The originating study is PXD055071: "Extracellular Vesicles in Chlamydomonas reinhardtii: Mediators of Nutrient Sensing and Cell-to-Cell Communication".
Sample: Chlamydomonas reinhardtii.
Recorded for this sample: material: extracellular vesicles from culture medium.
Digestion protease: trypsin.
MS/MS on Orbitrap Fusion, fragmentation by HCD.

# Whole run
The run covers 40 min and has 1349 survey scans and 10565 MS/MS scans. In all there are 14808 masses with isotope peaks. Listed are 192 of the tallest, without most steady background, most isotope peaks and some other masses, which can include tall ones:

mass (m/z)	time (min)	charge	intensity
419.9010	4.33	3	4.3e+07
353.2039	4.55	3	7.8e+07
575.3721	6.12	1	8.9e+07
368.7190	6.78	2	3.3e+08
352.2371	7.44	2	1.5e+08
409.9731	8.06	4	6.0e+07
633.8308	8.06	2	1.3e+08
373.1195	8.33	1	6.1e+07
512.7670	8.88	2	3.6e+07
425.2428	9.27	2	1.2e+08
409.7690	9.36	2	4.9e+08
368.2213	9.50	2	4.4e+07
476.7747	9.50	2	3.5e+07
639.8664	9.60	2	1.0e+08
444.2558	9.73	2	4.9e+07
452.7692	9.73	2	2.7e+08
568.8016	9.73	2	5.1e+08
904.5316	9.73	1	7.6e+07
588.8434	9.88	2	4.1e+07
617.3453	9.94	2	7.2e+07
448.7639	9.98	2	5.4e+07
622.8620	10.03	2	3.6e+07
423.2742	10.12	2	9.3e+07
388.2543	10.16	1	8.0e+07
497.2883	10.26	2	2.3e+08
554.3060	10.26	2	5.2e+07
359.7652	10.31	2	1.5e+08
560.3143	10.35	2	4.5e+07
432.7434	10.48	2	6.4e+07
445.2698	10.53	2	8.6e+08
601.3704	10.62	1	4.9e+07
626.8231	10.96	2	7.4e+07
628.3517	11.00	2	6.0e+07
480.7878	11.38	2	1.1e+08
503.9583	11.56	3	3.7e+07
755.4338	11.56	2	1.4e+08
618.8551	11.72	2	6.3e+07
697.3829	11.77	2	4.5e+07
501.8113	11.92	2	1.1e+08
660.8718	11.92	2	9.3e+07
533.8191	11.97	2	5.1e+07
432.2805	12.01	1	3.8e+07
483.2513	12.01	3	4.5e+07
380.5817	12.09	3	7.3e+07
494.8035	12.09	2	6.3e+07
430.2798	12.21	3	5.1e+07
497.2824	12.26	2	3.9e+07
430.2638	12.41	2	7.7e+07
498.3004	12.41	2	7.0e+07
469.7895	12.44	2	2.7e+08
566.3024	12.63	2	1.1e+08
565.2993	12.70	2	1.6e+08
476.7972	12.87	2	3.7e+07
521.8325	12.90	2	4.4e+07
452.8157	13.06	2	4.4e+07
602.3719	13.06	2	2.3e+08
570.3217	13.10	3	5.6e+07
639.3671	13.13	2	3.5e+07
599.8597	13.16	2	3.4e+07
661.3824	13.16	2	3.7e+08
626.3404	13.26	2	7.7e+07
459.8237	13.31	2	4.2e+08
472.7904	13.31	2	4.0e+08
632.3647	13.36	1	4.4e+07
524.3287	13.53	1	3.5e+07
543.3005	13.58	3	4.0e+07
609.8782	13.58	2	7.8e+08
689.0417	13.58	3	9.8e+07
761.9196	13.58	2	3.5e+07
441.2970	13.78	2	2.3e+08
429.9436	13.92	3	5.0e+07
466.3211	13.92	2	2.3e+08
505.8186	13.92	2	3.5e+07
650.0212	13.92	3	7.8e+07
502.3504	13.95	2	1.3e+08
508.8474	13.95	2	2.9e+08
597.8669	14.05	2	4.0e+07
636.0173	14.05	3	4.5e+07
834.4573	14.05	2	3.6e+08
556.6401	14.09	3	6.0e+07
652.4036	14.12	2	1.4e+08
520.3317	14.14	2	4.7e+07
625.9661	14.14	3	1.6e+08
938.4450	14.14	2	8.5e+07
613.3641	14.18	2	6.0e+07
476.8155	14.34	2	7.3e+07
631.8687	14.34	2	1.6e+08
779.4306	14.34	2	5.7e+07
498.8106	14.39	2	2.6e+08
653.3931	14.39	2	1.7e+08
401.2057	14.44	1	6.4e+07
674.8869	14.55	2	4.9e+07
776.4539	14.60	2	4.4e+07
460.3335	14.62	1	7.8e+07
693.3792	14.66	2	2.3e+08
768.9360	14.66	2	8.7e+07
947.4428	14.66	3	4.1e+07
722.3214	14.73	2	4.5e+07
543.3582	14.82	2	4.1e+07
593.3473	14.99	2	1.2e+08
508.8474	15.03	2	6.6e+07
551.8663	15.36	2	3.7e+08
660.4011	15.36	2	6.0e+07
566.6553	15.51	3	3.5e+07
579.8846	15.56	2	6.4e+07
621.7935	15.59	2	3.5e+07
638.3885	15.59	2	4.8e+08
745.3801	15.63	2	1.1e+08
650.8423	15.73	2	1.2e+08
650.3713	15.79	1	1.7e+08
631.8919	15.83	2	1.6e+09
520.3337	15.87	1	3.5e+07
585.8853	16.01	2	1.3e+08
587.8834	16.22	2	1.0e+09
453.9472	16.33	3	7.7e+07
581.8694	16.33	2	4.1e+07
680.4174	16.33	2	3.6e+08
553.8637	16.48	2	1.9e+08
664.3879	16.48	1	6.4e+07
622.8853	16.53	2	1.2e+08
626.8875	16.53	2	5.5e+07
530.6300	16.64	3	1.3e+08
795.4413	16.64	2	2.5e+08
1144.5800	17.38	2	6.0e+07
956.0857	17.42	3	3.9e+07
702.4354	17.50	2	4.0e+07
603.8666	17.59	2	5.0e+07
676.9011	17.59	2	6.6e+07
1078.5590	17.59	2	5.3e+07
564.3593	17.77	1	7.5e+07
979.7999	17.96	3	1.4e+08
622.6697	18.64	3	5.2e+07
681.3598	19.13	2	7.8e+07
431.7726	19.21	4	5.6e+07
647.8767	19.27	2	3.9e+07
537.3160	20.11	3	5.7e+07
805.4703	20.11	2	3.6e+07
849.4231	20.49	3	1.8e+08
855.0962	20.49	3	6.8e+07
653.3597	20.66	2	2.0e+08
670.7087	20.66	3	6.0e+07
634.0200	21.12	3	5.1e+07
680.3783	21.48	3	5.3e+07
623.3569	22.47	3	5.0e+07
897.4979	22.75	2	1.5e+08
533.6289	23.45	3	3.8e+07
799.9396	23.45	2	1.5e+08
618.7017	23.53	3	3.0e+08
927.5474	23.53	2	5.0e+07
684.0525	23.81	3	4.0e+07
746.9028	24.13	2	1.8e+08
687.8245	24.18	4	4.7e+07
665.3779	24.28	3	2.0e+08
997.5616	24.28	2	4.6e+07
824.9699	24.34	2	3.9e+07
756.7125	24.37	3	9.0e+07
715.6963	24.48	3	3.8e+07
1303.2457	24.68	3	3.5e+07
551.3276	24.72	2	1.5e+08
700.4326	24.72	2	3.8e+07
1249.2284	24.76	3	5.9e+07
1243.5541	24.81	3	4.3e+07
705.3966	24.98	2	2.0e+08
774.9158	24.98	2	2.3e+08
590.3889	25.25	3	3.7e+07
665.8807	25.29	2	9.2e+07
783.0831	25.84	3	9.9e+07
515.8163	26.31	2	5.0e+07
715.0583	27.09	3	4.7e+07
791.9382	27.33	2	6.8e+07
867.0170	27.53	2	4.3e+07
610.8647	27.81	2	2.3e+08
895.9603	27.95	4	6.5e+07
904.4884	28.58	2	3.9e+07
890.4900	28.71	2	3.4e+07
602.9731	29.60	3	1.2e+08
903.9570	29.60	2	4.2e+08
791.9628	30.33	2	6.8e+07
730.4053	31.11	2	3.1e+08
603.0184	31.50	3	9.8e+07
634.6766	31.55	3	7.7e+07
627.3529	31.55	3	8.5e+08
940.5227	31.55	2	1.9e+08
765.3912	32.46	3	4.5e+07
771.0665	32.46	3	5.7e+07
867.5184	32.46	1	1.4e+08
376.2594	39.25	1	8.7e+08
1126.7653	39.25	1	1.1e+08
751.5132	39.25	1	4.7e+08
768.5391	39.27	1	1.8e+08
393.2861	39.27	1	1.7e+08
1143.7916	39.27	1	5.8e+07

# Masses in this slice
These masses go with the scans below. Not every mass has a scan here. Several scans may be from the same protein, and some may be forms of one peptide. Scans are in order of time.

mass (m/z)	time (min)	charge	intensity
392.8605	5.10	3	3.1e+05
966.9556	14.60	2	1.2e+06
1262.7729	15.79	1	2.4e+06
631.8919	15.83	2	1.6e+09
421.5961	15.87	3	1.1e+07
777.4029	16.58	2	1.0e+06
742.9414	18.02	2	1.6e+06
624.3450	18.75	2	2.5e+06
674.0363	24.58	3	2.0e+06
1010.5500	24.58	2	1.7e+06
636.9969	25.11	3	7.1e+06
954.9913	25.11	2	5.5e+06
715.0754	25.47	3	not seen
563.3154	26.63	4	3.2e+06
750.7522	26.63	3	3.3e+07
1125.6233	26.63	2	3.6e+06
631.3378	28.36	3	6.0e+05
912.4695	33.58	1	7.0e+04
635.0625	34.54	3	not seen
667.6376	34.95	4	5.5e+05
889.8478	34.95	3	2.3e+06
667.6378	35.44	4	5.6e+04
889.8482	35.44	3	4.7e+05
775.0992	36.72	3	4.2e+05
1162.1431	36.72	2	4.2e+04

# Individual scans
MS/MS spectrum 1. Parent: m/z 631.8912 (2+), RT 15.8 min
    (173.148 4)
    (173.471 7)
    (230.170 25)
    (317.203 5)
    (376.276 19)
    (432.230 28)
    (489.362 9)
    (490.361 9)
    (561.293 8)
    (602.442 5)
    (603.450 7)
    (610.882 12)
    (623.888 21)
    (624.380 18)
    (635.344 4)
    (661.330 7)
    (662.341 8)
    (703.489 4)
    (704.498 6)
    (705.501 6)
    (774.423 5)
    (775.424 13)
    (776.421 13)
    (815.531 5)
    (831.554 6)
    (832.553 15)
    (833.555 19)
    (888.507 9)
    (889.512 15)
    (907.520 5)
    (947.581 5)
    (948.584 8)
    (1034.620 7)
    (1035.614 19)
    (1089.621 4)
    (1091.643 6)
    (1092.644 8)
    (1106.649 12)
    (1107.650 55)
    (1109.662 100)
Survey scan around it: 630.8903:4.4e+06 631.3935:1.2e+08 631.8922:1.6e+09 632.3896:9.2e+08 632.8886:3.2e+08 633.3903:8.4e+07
Assigned peaks: y1 +K(tmt) 376.276 | y2 +L 489.362 | y3 +L 602.442 | y4 +T 703.489 | y5 +Q 831.554 | b1 +(tmt)-S 317.203 | b2 +D 432.230 | b4 +QT 661.330 | b5 +L 774.423 | tag ion 230.170
Call: (tmt)-SDQTLLK(tmt) (confidence 0.99)
Protein: Uncharacterized protein (CHLRE_09g392867v5, A0A2K3DCH9)

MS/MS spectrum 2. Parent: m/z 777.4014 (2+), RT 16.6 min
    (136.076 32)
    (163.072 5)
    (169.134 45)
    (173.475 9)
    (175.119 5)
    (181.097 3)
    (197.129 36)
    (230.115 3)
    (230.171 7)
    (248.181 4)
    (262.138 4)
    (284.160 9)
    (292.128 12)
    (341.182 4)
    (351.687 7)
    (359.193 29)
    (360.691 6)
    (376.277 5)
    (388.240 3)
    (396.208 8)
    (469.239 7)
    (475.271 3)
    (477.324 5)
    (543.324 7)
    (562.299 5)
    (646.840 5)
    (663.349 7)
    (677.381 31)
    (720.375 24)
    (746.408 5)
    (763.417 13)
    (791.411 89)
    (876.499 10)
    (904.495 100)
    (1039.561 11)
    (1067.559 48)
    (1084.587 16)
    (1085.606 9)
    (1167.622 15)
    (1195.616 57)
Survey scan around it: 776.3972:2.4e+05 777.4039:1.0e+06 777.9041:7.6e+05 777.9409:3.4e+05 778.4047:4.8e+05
Assigned peaks: y2 +SG 163.072 | y3 +V 262.138 | y4 +P 359.193 | b2 +(tmt)-GT 388.240 | b3 +S 475.271 | b4 +S 562.299 | b5 +T 663.349 | b6 +G 720.375 | b7 +A 791.411 | b8 +L 904.495 | b9 +Y 1067.559 | b10 +Q 1195.616 | y4-H2O 341.182 | y5-H2O 469.239 | a7 763.417 | a8 876.499 | a9 1039.561 | a10 1167.622 | PV-CO internal 169.134 | PV internal 197.129 | TGA internal 230.115 | PVS internal 284.160 | YQ internal 292.128 | immonium Y 136.076 | tag ion 230.171
Call: (tmt)-GTSSTGALYQPVSG (confidence 0.99)
Protein: Uncharacterized protein (CHLRE_09g392867v5, A0A2K3DCH9)

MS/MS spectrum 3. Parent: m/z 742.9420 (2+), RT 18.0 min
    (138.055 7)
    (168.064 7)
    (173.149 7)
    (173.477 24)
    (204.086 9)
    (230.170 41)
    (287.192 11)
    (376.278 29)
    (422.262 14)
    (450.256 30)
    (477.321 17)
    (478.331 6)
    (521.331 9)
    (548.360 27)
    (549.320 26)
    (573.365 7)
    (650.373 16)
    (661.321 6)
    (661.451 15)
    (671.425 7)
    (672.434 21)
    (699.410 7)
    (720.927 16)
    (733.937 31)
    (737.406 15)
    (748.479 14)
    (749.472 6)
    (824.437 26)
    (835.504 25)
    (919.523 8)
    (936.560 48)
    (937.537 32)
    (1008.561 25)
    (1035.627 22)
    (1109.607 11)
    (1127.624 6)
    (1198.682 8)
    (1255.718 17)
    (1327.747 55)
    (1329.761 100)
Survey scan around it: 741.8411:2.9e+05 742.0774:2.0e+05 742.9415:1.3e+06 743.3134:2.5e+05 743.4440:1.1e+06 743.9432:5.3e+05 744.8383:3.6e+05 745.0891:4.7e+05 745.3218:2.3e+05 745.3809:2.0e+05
Assigned peaks: y1 +K(tmt) 376.278 | y2 +T 477.321 | y3 +A 548.360 | y4 +I 661.451 | y5 +S 748.479 | y6 +S 835.504 | y7 +T 936.560 | y8 +V 1035.627 | y9 +Y 1198.682 | b1 +(tmt)-G 287.192 | b2 +Y 450.256 | b3 +V 549.320 | b4 +T 650.373 | b5 +S 737.406 | b6 +S 824.437 | b8 +IA 1008.561 | b9 +T 1109.607 | b7-H2O 919.523 | a2 422.262 | a3 521.331 | precursor-H2O++ 733.937 | tag ion 230.170
Call: (tmt)-GYVTSSIATK(tmt) (confidence 0.99)
Protein: Uncharacterized protein (CHLRE_09g392867v5, A0A2K3DCH9)

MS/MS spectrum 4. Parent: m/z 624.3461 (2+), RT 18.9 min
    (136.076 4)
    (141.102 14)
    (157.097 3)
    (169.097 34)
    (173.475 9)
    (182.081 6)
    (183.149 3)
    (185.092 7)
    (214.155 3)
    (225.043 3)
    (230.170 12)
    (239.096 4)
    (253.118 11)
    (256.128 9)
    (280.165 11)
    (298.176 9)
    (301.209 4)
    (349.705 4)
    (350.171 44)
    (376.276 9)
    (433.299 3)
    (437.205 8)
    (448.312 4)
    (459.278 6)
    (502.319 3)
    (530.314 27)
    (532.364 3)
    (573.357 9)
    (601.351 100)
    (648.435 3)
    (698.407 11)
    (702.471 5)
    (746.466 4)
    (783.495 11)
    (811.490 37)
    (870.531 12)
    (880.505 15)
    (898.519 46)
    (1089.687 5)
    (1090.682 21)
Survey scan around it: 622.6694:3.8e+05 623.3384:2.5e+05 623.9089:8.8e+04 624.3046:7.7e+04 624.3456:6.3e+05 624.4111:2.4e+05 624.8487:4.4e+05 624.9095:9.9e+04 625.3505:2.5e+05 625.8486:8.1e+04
Assigned peaks: y1 +Y 182.081 | y2 +A 253.118 | y3 +P 350.171 | y4 +S 437.205 | b1 +(tmt)-A 301.209 | b3 +GT 459.278 | b4 +A 530.314 | b5 +A 601.351 | b6 +P 698.407 | b7 +I 811.490 | b8 +S 898.519 | b8-H2O 880.505 | a4 502.319 | a5 573.357 | a7 783.495 | a8 870.531 | AP-CO internal 141.102 | SP-CO internal 157.097 | AP internal 169.097 | SP internal 185.092 | SPA internal 256.128 | PIS-H2O internal 280.165 | PIS internal 298.176 | immonium Y 136.076 | tag ion 230.170
Call: (tmt)-AGTAAPISPAY (confidence 0.99)
Protein: Uncharacterized protein (CHLRE_09g392867v5, A0A2K3DCH9)

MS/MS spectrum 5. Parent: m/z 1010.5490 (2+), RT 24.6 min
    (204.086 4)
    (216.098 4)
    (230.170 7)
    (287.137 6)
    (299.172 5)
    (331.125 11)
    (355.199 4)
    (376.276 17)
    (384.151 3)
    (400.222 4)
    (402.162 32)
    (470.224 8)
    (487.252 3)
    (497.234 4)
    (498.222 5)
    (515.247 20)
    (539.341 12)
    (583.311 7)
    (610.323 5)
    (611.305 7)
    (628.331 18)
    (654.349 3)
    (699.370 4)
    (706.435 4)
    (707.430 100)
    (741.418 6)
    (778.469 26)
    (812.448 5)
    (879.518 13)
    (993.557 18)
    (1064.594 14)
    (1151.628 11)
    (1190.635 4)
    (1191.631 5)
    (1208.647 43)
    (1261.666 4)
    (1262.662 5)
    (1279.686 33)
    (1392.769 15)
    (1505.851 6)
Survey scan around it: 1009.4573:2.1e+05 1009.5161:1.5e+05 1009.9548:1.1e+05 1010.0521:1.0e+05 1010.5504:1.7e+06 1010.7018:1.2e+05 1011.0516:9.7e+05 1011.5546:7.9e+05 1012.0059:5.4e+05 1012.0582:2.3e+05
Assigned peaks: y1 +K(tmt) 376.276 | y2 +Y 539.341 | y4 +PA 707.430 | y5 +A 778.469 | y6 +T 879.518 | y7 +N 993.557 | y8 +A 1064.594 | y9 +S 1151.628 | y10 +G 1208.647 | y11 +A 1279.686 | y12 +L 1392.769 | y13 +L 1505.851 | b3 +DTN 331.125 | b4 +A 402.162 | b5 +L 515.247 | b6 +L 628.331 | b7 +L 741.418 | b8 +A 812.448 | y10-H2O 1190.635 | y10-NH3 1191.631 | y11-H2O 1261.666 | y11-NH3 1262.662 | b4-H2O 384.151 | b5-H2O 497.234 | b5-NH3 498.222 | b6-H2O 610.323 | b6-NH3 611.305 | a5 487.252 | TN internal 216.098 | TNA internal 287.137 | NAL internal 299.172 | TNAL internal 400.222 | tag ion 230.170
Call: DTNALLLAGSANTAPAYK(tmt) (confidence 0.99)
Protein: Uncharacterized protein (CHLRE_09g392867v5, A0A2K3DCH9)

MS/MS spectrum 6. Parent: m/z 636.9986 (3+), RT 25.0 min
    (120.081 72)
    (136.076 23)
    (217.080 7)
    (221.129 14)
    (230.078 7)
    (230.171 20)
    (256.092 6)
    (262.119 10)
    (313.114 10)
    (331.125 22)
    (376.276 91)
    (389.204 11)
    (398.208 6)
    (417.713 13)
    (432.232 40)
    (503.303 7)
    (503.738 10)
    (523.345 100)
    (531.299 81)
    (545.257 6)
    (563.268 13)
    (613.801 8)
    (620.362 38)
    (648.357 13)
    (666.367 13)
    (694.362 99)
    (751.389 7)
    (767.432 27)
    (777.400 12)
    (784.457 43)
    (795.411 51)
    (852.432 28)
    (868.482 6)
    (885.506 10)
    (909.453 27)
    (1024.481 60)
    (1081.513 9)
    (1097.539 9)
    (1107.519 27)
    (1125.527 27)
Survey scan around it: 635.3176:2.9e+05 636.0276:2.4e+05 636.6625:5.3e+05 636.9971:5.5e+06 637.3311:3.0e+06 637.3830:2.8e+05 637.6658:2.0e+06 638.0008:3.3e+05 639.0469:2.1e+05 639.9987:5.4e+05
Assigned peaks: y1 +K(tmt) 376.276 | y2 +F 523.345 | y4 +FN 784.457 | y5 +T 885.506 | b2 +(tmt)-SD 432.232 | b3 +V 531.299 | b4 +Y 694.362 | b5 +T 795.411 | b6 +G 852.432 | b7 +G 909.453 | b8 +D 1024.481 | b9 +T 1125.527 | y3-NH3 620.362 | y4-NH3 767.432 | y5-NH3 868.482 | y8-NH3 1097.539 | b5-H2O 777.400 | b9-H2O 1107.519 | a3 503.303 | a4 666.367 | GGD internal 230.078 | FN internal 262.119 | TGGD internal 331.125 | immonium F 120.081 | immonium Y 136.076 | tag ion 230.171
Call: (tmt)-SDVYTGGDTFNFK(tmt) (confidence 0.99)
Protein: Uncharacterized protein (CHLRE_09g392867v5, A0A2K3DCH9)

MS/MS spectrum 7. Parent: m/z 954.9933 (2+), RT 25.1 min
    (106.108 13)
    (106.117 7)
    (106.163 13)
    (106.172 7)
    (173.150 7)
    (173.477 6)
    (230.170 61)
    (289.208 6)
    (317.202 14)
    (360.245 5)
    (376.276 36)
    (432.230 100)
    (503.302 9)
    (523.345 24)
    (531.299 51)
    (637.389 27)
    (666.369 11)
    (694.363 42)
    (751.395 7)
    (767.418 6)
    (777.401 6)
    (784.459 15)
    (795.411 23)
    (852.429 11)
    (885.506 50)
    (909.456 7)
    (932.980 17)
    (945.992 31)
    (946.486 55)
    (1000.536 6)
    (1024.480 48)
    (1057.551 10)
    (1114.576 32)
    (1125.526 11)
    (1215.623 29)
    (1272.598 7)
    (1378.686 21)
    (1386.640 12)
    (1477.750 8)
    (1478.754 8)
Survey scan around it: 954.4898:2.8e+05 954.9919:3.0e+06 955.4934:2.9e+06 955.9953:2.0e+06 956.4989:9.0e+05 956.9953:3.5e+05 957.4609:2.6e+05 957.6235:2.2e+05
Same neutral mass as scan 6, at another charge and at about the same time. Recurring here: that scan's b6, b7, b8, b9, y1, y2, y4 and y5.
Assigned peaks: y1 +K(tmt) 376.276 | y2 +F 523.345 | y3 +N 637.389 | y4 +F 784.459 | y5 +T 885.506 | y6 +D 1000.536 | y7 +G 1057.551 | y8 +G 1114.576 | y9 +T 1215.623 | y10 +Y 1378.686 | y11 +V 1477.750 | b1 +(tmt)-S 317.202 | b2 +D 432.230 | b3 +V 531.299 | b4 +Y 694.363 | b5 +T 795.411 | b6 +G 852.429 | b7 +G 909.456 | b8 +D 1024.480 | b9 +T 1125.526 | b10 +F 1272.598 | b11 +N 1386.640 | b5-H2O 777.401 | a1 289.208 | a3 503.302 | a4 666.369 | a5 767.418 | precursor-H2O++ 945.992 | precursor-NH3++ 946.486 | tag ion 230.170 | y11 isotope 1478.754
Call: (tmt)-SDVYTGGDTFNFK(tmt) (confidence 0.99)
Protein: Uncharacterized protein (CHLRE_09g392867v5, A0A2K3DCH9)

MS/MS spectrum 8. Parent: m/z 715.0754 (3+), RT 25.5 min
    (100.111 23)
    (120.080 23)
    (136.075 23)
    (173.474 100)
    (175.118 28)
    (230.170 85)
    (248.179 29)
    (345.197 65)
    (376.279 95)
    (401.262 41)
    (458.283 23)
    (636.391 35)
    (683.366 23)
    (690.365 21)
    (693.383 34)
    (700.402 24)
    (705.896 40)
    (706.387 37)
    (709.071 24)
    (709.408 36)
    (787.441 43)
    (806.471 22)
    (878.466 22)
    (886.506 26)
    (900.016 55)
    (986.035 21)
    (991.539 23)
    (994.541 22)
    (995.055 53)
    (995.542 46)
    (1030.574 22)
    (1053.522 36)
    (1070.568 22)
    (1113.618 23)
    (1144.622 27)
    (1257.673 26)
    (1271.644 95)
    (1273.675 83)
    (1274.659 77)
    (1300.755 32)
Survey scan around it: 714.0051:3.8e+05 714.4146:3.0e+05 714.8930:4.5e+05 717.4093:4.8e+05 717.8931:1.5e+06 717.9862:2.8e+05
Assigned peaks: y1 +R 175.118 | y5++ 401.262 | y8 +GGD 1030.574 | y9 +N 1144.622 | y15++ 900.016 | b1 +(tmt)-D 345.197 | b5 787.441 | b6 +V 886.506 | b8 +LN 1113.618 | precursor-H2O+++ 709.071 | precursor-NH3+++ 709.408 | tag ion 230.170
Call: (tmt)-DTIVEVLNGGDATK(tmt)PR (confidence 0.75)
Protein: Uncharacterized protein (CHLRE_09g392867v5, A0A2K3DCH9), if the peptide is right

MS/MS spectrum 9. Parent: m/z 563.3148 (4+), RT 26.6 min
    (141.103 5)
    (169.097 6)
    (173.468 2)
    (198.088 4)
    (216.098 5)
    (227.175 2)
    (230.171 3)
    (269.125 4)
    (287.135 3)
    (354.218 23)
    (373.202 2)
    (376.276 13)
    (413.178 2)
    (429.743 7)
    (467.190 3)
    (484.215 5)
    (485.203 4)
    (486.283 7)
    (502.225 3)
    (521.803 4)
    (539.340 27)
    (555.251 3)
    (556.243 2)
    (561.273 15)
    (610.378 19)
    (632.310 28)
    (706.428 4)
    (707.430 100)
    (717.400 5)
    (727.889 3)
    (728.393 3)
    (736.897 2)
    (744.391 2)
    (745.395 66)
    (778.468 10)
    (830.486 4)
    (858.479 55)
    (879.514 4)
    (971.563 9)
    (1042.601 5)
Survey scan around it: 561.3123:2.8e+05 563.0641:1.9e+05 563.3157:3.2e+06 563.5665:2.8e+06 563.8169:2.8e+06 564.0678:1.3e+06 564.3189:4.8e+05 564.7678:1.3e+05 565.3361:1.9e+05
Compared with scan 5, this peptide measures about 230.15 Da heavier. Recurring here: scan 5's y1, y2, y4, y5 and y6. Moved by the same mass: that scan's b3 to 561.273, b4 to 632.310, b5 to 745.395, b6 to 858.479, b7 to 971.563.
Assigned peaks: y1 +K(tmt) 376.276 | y2 +Y 539.340 | y3 +A 610.378 | y4 +P 707.430 | y4++ 354.218 | y5 +A 778.468 | y6 +T 879.514 | b3 +(tmt)-DTN(deam) 561.273 | b4 +A 632.310 | b5 +L 745.395 | b6 +L 858.479 | b7 +L 971.563 | b8 +A 1042.601 | a5 717.400 | a6 830.486 | AP-CO internal 141.103 | AP internal 169.097 | NT-H2O internal 198.088 | NT internal 216.098 | LL internal 227.175 | ANT-H2O internal 269.125 | ANT internal 287.135 | tag ion 230.171
Call: (tmt)-DTN(deam)ALLLAGSANTAPAYK(tmt) (confidence 0.95)
Protein: Uncharacterized protein (CHLRE_09g392867v5, A0A2K3DCH9)

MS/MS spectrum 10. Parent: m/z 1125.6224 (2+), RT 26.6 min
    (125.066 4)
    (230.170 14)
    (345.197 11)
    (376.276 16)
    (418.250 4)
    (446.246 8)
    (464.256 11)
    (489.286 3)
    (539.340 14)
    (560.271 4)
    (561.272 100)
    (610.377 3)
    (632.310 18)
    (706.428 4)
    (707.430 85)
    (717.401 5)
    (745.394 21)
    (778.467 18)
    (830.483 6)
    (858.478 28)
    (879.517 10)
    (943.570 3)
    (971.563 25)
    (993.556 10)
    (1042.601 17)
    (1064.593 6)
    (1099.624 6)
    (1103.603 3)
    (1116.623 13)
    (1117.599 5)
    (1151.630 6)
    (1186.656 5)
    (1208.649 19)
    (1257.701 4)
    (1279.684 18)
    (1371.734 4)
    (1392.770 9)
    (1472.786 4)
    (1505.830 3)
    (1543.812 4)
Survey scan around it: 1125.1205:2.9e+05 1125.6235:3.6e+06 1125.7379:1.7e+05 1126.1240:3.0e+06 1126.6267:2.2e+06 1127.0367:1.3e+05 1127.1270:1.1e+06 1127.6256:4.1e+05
The same neutral mass as scan 9, in a different charge state and at about the same time. Recurring here: that scan's b7, b8, y1, y2, y3, y4, y5 and y6.
Assigned peaks: y1 +K(tmt) 376.276 | y2 +Y 539.340 | y3 +A 610.377 | y4 +P 707.430 | y5 +A 778.467 | y6 +T 879.517 | y7 +N 993.556 | y8 +A 1064.593 | y9 +S 1151.630 | y10 +G 1208.649 | y11 +A 1279.684 | y12 +L 1392.770 | b1 +(tmt)-D 345.197 | b2 +T 446.246 | b3 +N(deam) 561.272 | b4 +A 632.310 | b5 +L 745.394 | b6 +L 858.478 | b7 +L 971.563 | b8 +A 1042.601 | b9 +G 1099.624 | b10 +S 1186.656 | b11 +A 1257.701 | b12 +N 1371.734 | b13 +T 1472.786 | b14 +A 1543.812 | a2 418.250 | a5 717.401 | a6 830.483 | a7 943.570 | precursor-H2O++ 1116.623 | tag ion 230.170
Call: (tmt)-DTN(deam)ALLLAGSANTAPAYK(tmt) (confidence 0.99)
Protein: Uncharacterized protein (CHLRE_09g392867v5, A0A2K3DCH9)

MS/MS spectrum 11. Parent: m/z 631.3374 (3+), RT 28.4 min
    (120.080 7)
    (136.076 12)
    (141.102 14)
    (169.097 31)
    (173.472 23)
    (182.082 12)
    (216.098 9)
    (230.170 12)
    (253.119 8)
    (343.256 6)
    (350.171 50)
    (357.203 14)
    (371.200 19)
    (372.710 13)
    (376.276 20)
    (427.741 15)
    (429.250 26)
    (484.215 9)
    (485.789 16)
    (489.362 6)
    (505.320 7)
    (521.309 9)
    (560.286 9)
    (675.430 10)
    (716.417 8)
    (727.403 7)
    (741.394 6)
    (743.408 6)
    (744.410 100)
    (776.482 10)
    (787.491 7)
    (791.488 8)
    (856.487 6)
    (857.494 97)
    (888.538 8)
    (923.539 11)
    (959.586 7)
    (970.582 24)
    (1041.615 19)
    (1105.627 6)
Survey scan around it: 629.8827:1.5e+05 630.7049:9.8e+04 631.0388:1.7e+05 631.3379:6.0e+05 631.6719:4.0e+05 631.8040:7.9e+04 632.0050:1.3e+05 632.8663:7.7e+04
Assigned peaks: y1 +Y 182.082 | y2 +A 253.119 | y3 +P 350.171 | b3 +(tmt)-DTN 560.286 | b5 +AL 744.410 | b6 +L 857.494 | b7 +L 970.582 | b8 +A 1041.615 | a5 716.417 | AP-CO internal 141.102 | AP internal 169.097 | TN internal 216.098 | immonium Y 136.076 | tag ion 230.170
Call: (tmt)-DTNALLLAGSANTAPAY (confidence 0.99)
Protein: Uncharacterized protein (CHLRE_09g392867v5, A0A2K3DCH9)

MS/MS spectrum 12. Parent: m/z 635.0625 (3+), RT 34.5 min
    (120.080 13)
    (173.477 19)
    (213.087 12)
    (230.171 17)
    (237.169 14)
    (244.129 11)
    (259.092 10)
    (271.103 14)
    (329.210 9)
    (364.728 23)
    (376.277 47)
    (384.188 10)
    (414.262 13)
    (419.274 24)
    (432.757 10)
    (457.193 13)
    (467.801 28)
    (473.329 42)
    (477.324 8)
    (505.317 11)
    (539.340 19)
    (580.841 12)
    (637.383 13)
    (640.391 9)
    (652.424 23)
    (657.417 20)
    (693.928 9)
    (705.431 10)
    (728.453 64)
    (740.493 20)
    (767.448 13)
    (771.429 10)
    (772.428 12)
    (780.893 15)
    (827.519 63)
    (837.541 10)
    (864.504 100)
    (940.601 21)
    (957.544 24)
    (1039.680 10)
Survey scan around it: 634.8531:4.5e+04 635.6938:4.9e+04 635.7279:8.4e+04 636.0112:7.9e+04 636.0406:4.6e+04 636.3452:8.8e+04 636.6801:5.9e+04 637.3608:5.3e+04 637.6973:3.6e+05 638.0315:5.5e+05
Assigned peaks: y1 +K(tmt) 376.277 | y2 +Y 539.340 | y3 +L 652.424 | y4 +N(deam) 767.448 | y5 +P 864.504 | y5++ 432.757 | b5 657.417 | b6 +A 728.453 | b7 +V 827.519 | b8 +I 940.601 | b9 +V 1039.680 | PN(deam) internal 213.087 | ATA internal 244.129 | tag ion 230.171
Call: (tmt)-ALATAAVIVPN(deam)LYK(tmt) (confidence 0.99)
Protein: Uncharacterized protein (CHLRE_09g392867v5, A0A2K3DCH9)

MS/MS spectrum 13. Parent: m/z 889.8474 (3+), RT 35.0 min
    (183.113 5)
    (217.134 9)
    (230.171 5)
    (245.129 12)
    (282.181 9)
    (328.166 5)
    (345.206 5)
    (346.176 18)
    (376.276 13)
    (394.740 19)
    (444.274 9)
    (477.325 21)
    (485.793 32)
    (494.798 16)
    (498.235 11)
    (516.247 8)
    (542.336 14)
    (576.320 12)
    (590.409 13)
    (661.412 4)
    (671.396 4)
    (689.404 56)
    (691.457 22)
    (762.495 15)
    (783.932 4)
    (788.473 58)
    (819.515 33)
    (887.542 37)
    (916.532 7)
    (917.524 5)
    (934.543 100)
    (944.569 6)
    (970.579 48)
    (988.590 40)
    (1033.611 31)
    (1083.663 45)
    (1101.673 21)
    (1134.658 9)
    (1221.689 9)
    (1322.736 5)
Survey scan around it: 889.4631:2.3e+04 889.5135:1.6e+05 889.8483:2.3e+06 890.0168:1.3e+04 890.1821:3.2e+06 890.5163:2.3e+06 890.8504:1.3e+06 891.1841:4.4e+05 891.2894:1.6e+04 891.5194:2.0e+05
Assigned peaks: y1 +K(tmt) 376.276 | y2 +T 477.325 | y3 +L 590.409 | y4 +T 691.457 | y5 +A 762.495 | y6 +G 819.515 | y7 +N(deam) 934.543 | y8 +V 1033.611 | y9 +T 1134.658 | y10 +S 1221.689 | y11 +T 1322.736 | y13++ +PF 783.932 | b4 576.320 | b5 +I 689.404 | b6 +V 788.473 | b7 +V 887.542 | b8 +T 988.590 | b9 +L 1101.673 | y7-H2O 916.532 | y7-NH3 917.524 | b5-H2O 671.396 | b8-H2O 970.579 | b9-H2O 1083.663 | a5 661.412 | PF-CO internal 217.134 | PF internal 245.129 | PFT-H2O internal 328.166 | PFT internal 346.176 | tag ion 230.171
Call: (tmt)-SATSIVVTLPFTSTVN(deam)GATLTK(tmt) (confidence 0.99)
Protein: Uncharacterized protein (CHLRE_09g392867v5, A0A2K3DCH9)

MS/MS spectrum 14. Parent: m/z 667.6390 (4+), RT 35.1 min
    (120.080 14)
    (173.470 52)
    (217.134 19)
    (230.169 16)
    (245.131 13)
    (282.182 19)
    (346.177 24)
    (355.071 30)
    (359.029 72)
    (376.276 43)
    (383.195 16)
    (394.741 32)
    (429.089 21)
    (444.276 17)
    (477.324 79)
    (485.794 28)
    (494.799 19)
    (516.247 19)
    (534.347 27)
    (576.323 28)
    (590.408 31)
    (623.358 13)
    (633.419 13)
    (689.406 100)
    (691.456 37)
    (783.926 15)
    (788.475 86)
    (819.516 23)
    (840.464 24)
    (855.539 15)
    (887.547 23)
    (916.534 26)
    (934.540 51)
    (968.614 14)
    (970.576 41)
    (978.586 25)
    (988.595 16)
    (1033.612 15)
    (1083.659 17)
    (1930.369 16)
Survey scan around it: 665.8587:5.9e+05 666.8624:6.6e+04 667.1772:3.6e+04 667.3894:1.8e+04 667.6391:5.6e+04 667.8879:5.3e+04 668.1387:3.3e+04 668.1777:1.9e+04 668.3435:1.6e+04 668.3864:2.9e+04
Same neutral mass as scan 13, at another charge and at about the same time. The peaks in common include that scan's y1, y2, y3, y4, y6, y7, y8 and y13++.
Assigned peaks: y1 +K(tmt) 376.276 | y2 +T 477.324 | y3 +L 590.408 | y4 +T 691.456 | y6 +GA 819.516 | y7 +N(deam) 934.540 | y8 +V 1033.612 | y13++ 783.926 | b4 576.323 | b5 +I 689.406 | b6 +V 788.475 | b7 +V 887.547 | b8 +T 988.595 | y7-H2O 916.534 | b8-H2O 970.576 | b9-H2O 1083.659 | PF-CO internal 217.134 | PF internal 245.131 | PFT internal 346.177 | immonium F 120.080 | tag ion 230.169
Call: (tmt)-SATSIVVTLPFTSTVN(deam)GATLTK(tmt) (confidence 0.98)
Protein: Uncharacterized protein (CHLRE_09g392867v5, A0A2K3DCH9)

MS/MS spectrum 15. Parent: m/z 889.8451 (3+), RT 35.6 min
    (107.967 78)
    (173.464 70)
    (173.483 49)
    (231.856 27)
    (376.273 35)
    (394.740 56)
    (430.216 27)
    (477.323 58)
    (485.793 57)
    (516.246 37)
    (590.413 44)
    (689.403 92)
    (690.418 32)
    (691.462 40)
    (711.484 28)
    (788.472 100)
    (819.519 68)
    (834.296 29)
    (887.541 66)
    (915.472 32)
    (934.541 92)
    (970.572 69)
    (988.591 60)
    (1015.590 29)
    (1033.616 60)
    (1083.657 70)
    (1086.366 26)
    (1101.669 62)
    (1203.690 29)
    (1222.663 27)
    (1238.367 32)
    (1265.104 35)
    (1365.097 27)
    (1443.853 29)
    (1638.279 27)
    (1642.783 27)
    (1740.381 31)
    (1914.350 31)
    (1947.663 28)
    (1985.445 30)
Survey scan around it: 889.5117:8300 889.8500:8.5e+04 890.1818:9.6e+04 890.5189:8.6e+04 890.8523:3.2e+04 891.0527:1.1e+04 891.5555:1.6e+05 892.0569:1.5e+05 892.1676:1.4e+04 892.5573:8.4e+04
Same precursor as scan 13. Shared peaks include that scan's b9, y1, y2, y3, y4, y6, y7 and y8.
Assigned peaks: y1 +K(tmt) 376.273 | y2 +T 477.323 | y3 +L 590.413 | y4 +T 691.462 | y6 +GA 819.519 | y7 +N(deam) 934.541 | y8 +V 1033.616 | b5 689.403 | b6 +V 788.472 | b7 +V 887.541 | b8 +T 988.591 | b9 +L 1101.669 | y8-H2O 1015.590 | y10-H2O 1203.690 | b8-H2O 970.572 | b9-H2O 1083.657
Call: (tmt)-SATSIVVTLPFTSTVN(deam)GATLTK(tmt) (confidence 0.90)
Protein: Uncharacterized protein (CHLRE_09g392867v5, A0A2K3DCH9)

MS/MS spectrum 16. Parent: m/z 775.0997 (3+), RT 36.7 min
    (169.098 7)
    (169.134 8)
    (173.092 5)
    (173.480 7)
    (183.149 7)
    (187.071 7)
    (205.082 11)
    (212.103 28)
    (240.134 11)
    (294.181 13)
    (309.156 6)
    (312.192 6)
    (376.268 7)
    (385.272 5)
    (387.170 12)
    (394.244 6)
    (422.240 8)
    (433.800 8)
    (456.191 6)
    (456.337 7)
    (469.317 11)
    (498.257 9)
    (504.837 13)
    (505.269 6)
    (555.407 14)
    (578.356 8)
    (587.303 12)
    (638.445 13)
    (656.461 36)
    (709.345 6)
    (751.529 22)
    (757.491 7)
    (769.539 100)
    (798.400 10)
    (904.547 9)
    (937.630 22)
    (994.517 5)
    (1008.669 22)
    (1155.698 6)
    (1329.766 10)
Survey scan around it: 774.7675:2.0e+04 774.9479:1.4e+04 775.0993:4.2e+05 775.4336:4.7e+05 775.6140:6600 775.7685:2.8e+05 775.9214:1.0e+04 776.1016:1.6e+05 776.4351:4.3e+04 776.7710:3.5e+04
Assigned peaks: y2 +DA 205.082 | y6 587.303 | y8 +PN 798.400 | y10 +PV 994.517 | b2 +(tmt)-LL 456.337 | b3 +V 555.407 | b4 +T 656.461 | b5 +L 769.539 | b7 +PA 937.630 | b8 +A 1008.669 | b9 +M(ox) 1155.698 | b11 +SS 1329.766 | y2-H2O 187.071 | b4-H2O 638.445 | b5-H2O 751.529 | PA internal 169.098 | TA internal 173.092 | PN internal 212.103 | PAA internal 240.134 | PVP internal 294.181 | PNP internal 309.156 | TLP internal 312.192 | PAAM(ox) internal 387.170 | PNPL internal 422.240 | PLTAD internal 498.257
Call: (tmt)-LLVTLPAAM(ox)SSPVPNPLTADA (confidence 0.99)
Protein: Uncharacterized protein (CHLRE_09g392867v5, A0A2K3DCH9)

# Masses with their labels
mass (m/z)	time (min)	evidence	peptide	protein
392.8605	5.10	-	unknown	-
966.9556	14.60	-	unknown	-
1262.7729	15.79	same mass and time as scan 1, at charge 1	(tmt)-SDQTLLK(tmt)	Uncharacterized protein (A0A2K3DCH9)
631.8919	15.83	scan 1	(tmt)-SDQTLLK(tmt)	Uncharacterized protein (A0A2K3DCH9)
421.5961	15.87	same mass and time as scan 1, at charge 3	(tmt)-SDQTLLK(tmt)	Uncharacterized protein (A0A2K3DCH9)
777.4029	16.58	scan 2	(tmt)-GTSSTGALYQPVSG	Uncharacterized protein (A0A2K3DCH9)
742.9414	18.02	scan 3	(tmt)-GYVTSSIATK(tmt)	Uncharacterized protein (A0A2K3DCH9)
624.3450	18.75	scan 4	(tmt)-AGTAAPISPAY	Uncharacterized protein (A0A2K3DCH9)
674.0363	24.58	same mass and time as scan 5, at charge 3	DTNALLLAGSANTAPAYK(tmt)	Uncharacterized protein (A0A2K3DCH9)
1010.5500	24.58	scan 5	DTNALLLAGSANTAPAYK(tmt)	Uncharacterized protein (A0A2K3DCH9)
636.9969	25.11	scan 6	(tmt)-SDVYTGGDTFNFK(tmt)	Uncharacterized protein (A0A2K3DCH9)
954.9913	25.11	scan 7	(tmt)-SDVYTGGDTFNFK(tmt)	Uncharacterized protein (A0A2K3DCH9)
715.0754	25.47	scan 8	(tmt)-DTIVEVLNGGDATK(tmt)PR (uncertain)	Uncharacterized protein (A0A2K3DCH9), if the peptide is right
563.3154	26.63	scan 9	(tmt)-DTN(deam)ALLLAGSANTAPAYK(tmt)	Uncharacterized protein (A0A2K3DCH9)
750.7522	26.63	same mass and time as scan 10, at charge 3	(tmt)-DTN(deam)ALLLAGSANTAPAYK(tmt)	Uncharacterized protein (A0A2K3DCH9)
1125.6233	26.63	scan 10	(tmt)-DTN(deam)ALLLAGSANTAPAYK(tmt)	Uncharacterized protein (A0A2K3DCH9)
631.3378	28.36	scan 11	(tmt)-DTNALLLAGSANTAPAY	Uncharacterized protein (A0A2K3DCH9)
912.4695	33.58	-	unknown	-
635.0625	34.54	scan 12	(tmt)-ALATAAVIVPN(deam)LYK(tmt)	Uncharacterized protein (A0A2K3DCH9)
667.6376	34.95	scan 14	(tmt)-SATSIVVTLPFTSTVN(deam)GATLTK(tmt)	Uncharacterized protein (A0A2K3DCH9)
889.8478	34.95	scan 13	(tmt)-SATSIVVTLPFTSTVN(deam)GATLTK(tmt)	Uncharacterized protein (A0A2K3DCH9)
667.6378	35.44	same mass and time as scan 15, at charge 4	(tmt)-SATSIVVTLPFTSTVN(deam)GATLTK(tmt)	Uncharacterized protein (A0A2K3DCH9)
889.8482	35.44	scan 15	(tmt)-SATSIVVTLPFTSTVN(deam)GATLTK(tmt)	Uncharacterized protein (A0A2K3DCH9)
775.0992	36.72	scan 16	(tmt)-LLVTLPAAM(ox)SSPVPNPLTADA	Uncharacterized protein (A0A2K3DCH9)
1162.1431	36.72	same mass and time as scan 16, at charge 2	(tmt)-LLVTLPAAM(ox)SSPVPNPLTADA	Uncharacterized protein (A0A2K3DCH9)

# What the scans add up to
- Scans 1, 2, 3, 4, 5, 6, 7, 9, 10, 11, 12, 13, 14, 15 and 16: 10 peptides of Uncharacterized protein (CHLRE_09g392867v5, A0A2K3DCH9). These scans cover residues 804-810, 905-918, 939-959, 1215-1259, 1355-1365, 1373-1394 and 1476-1485 of its 4389 residues. Scan 8 may belong here too.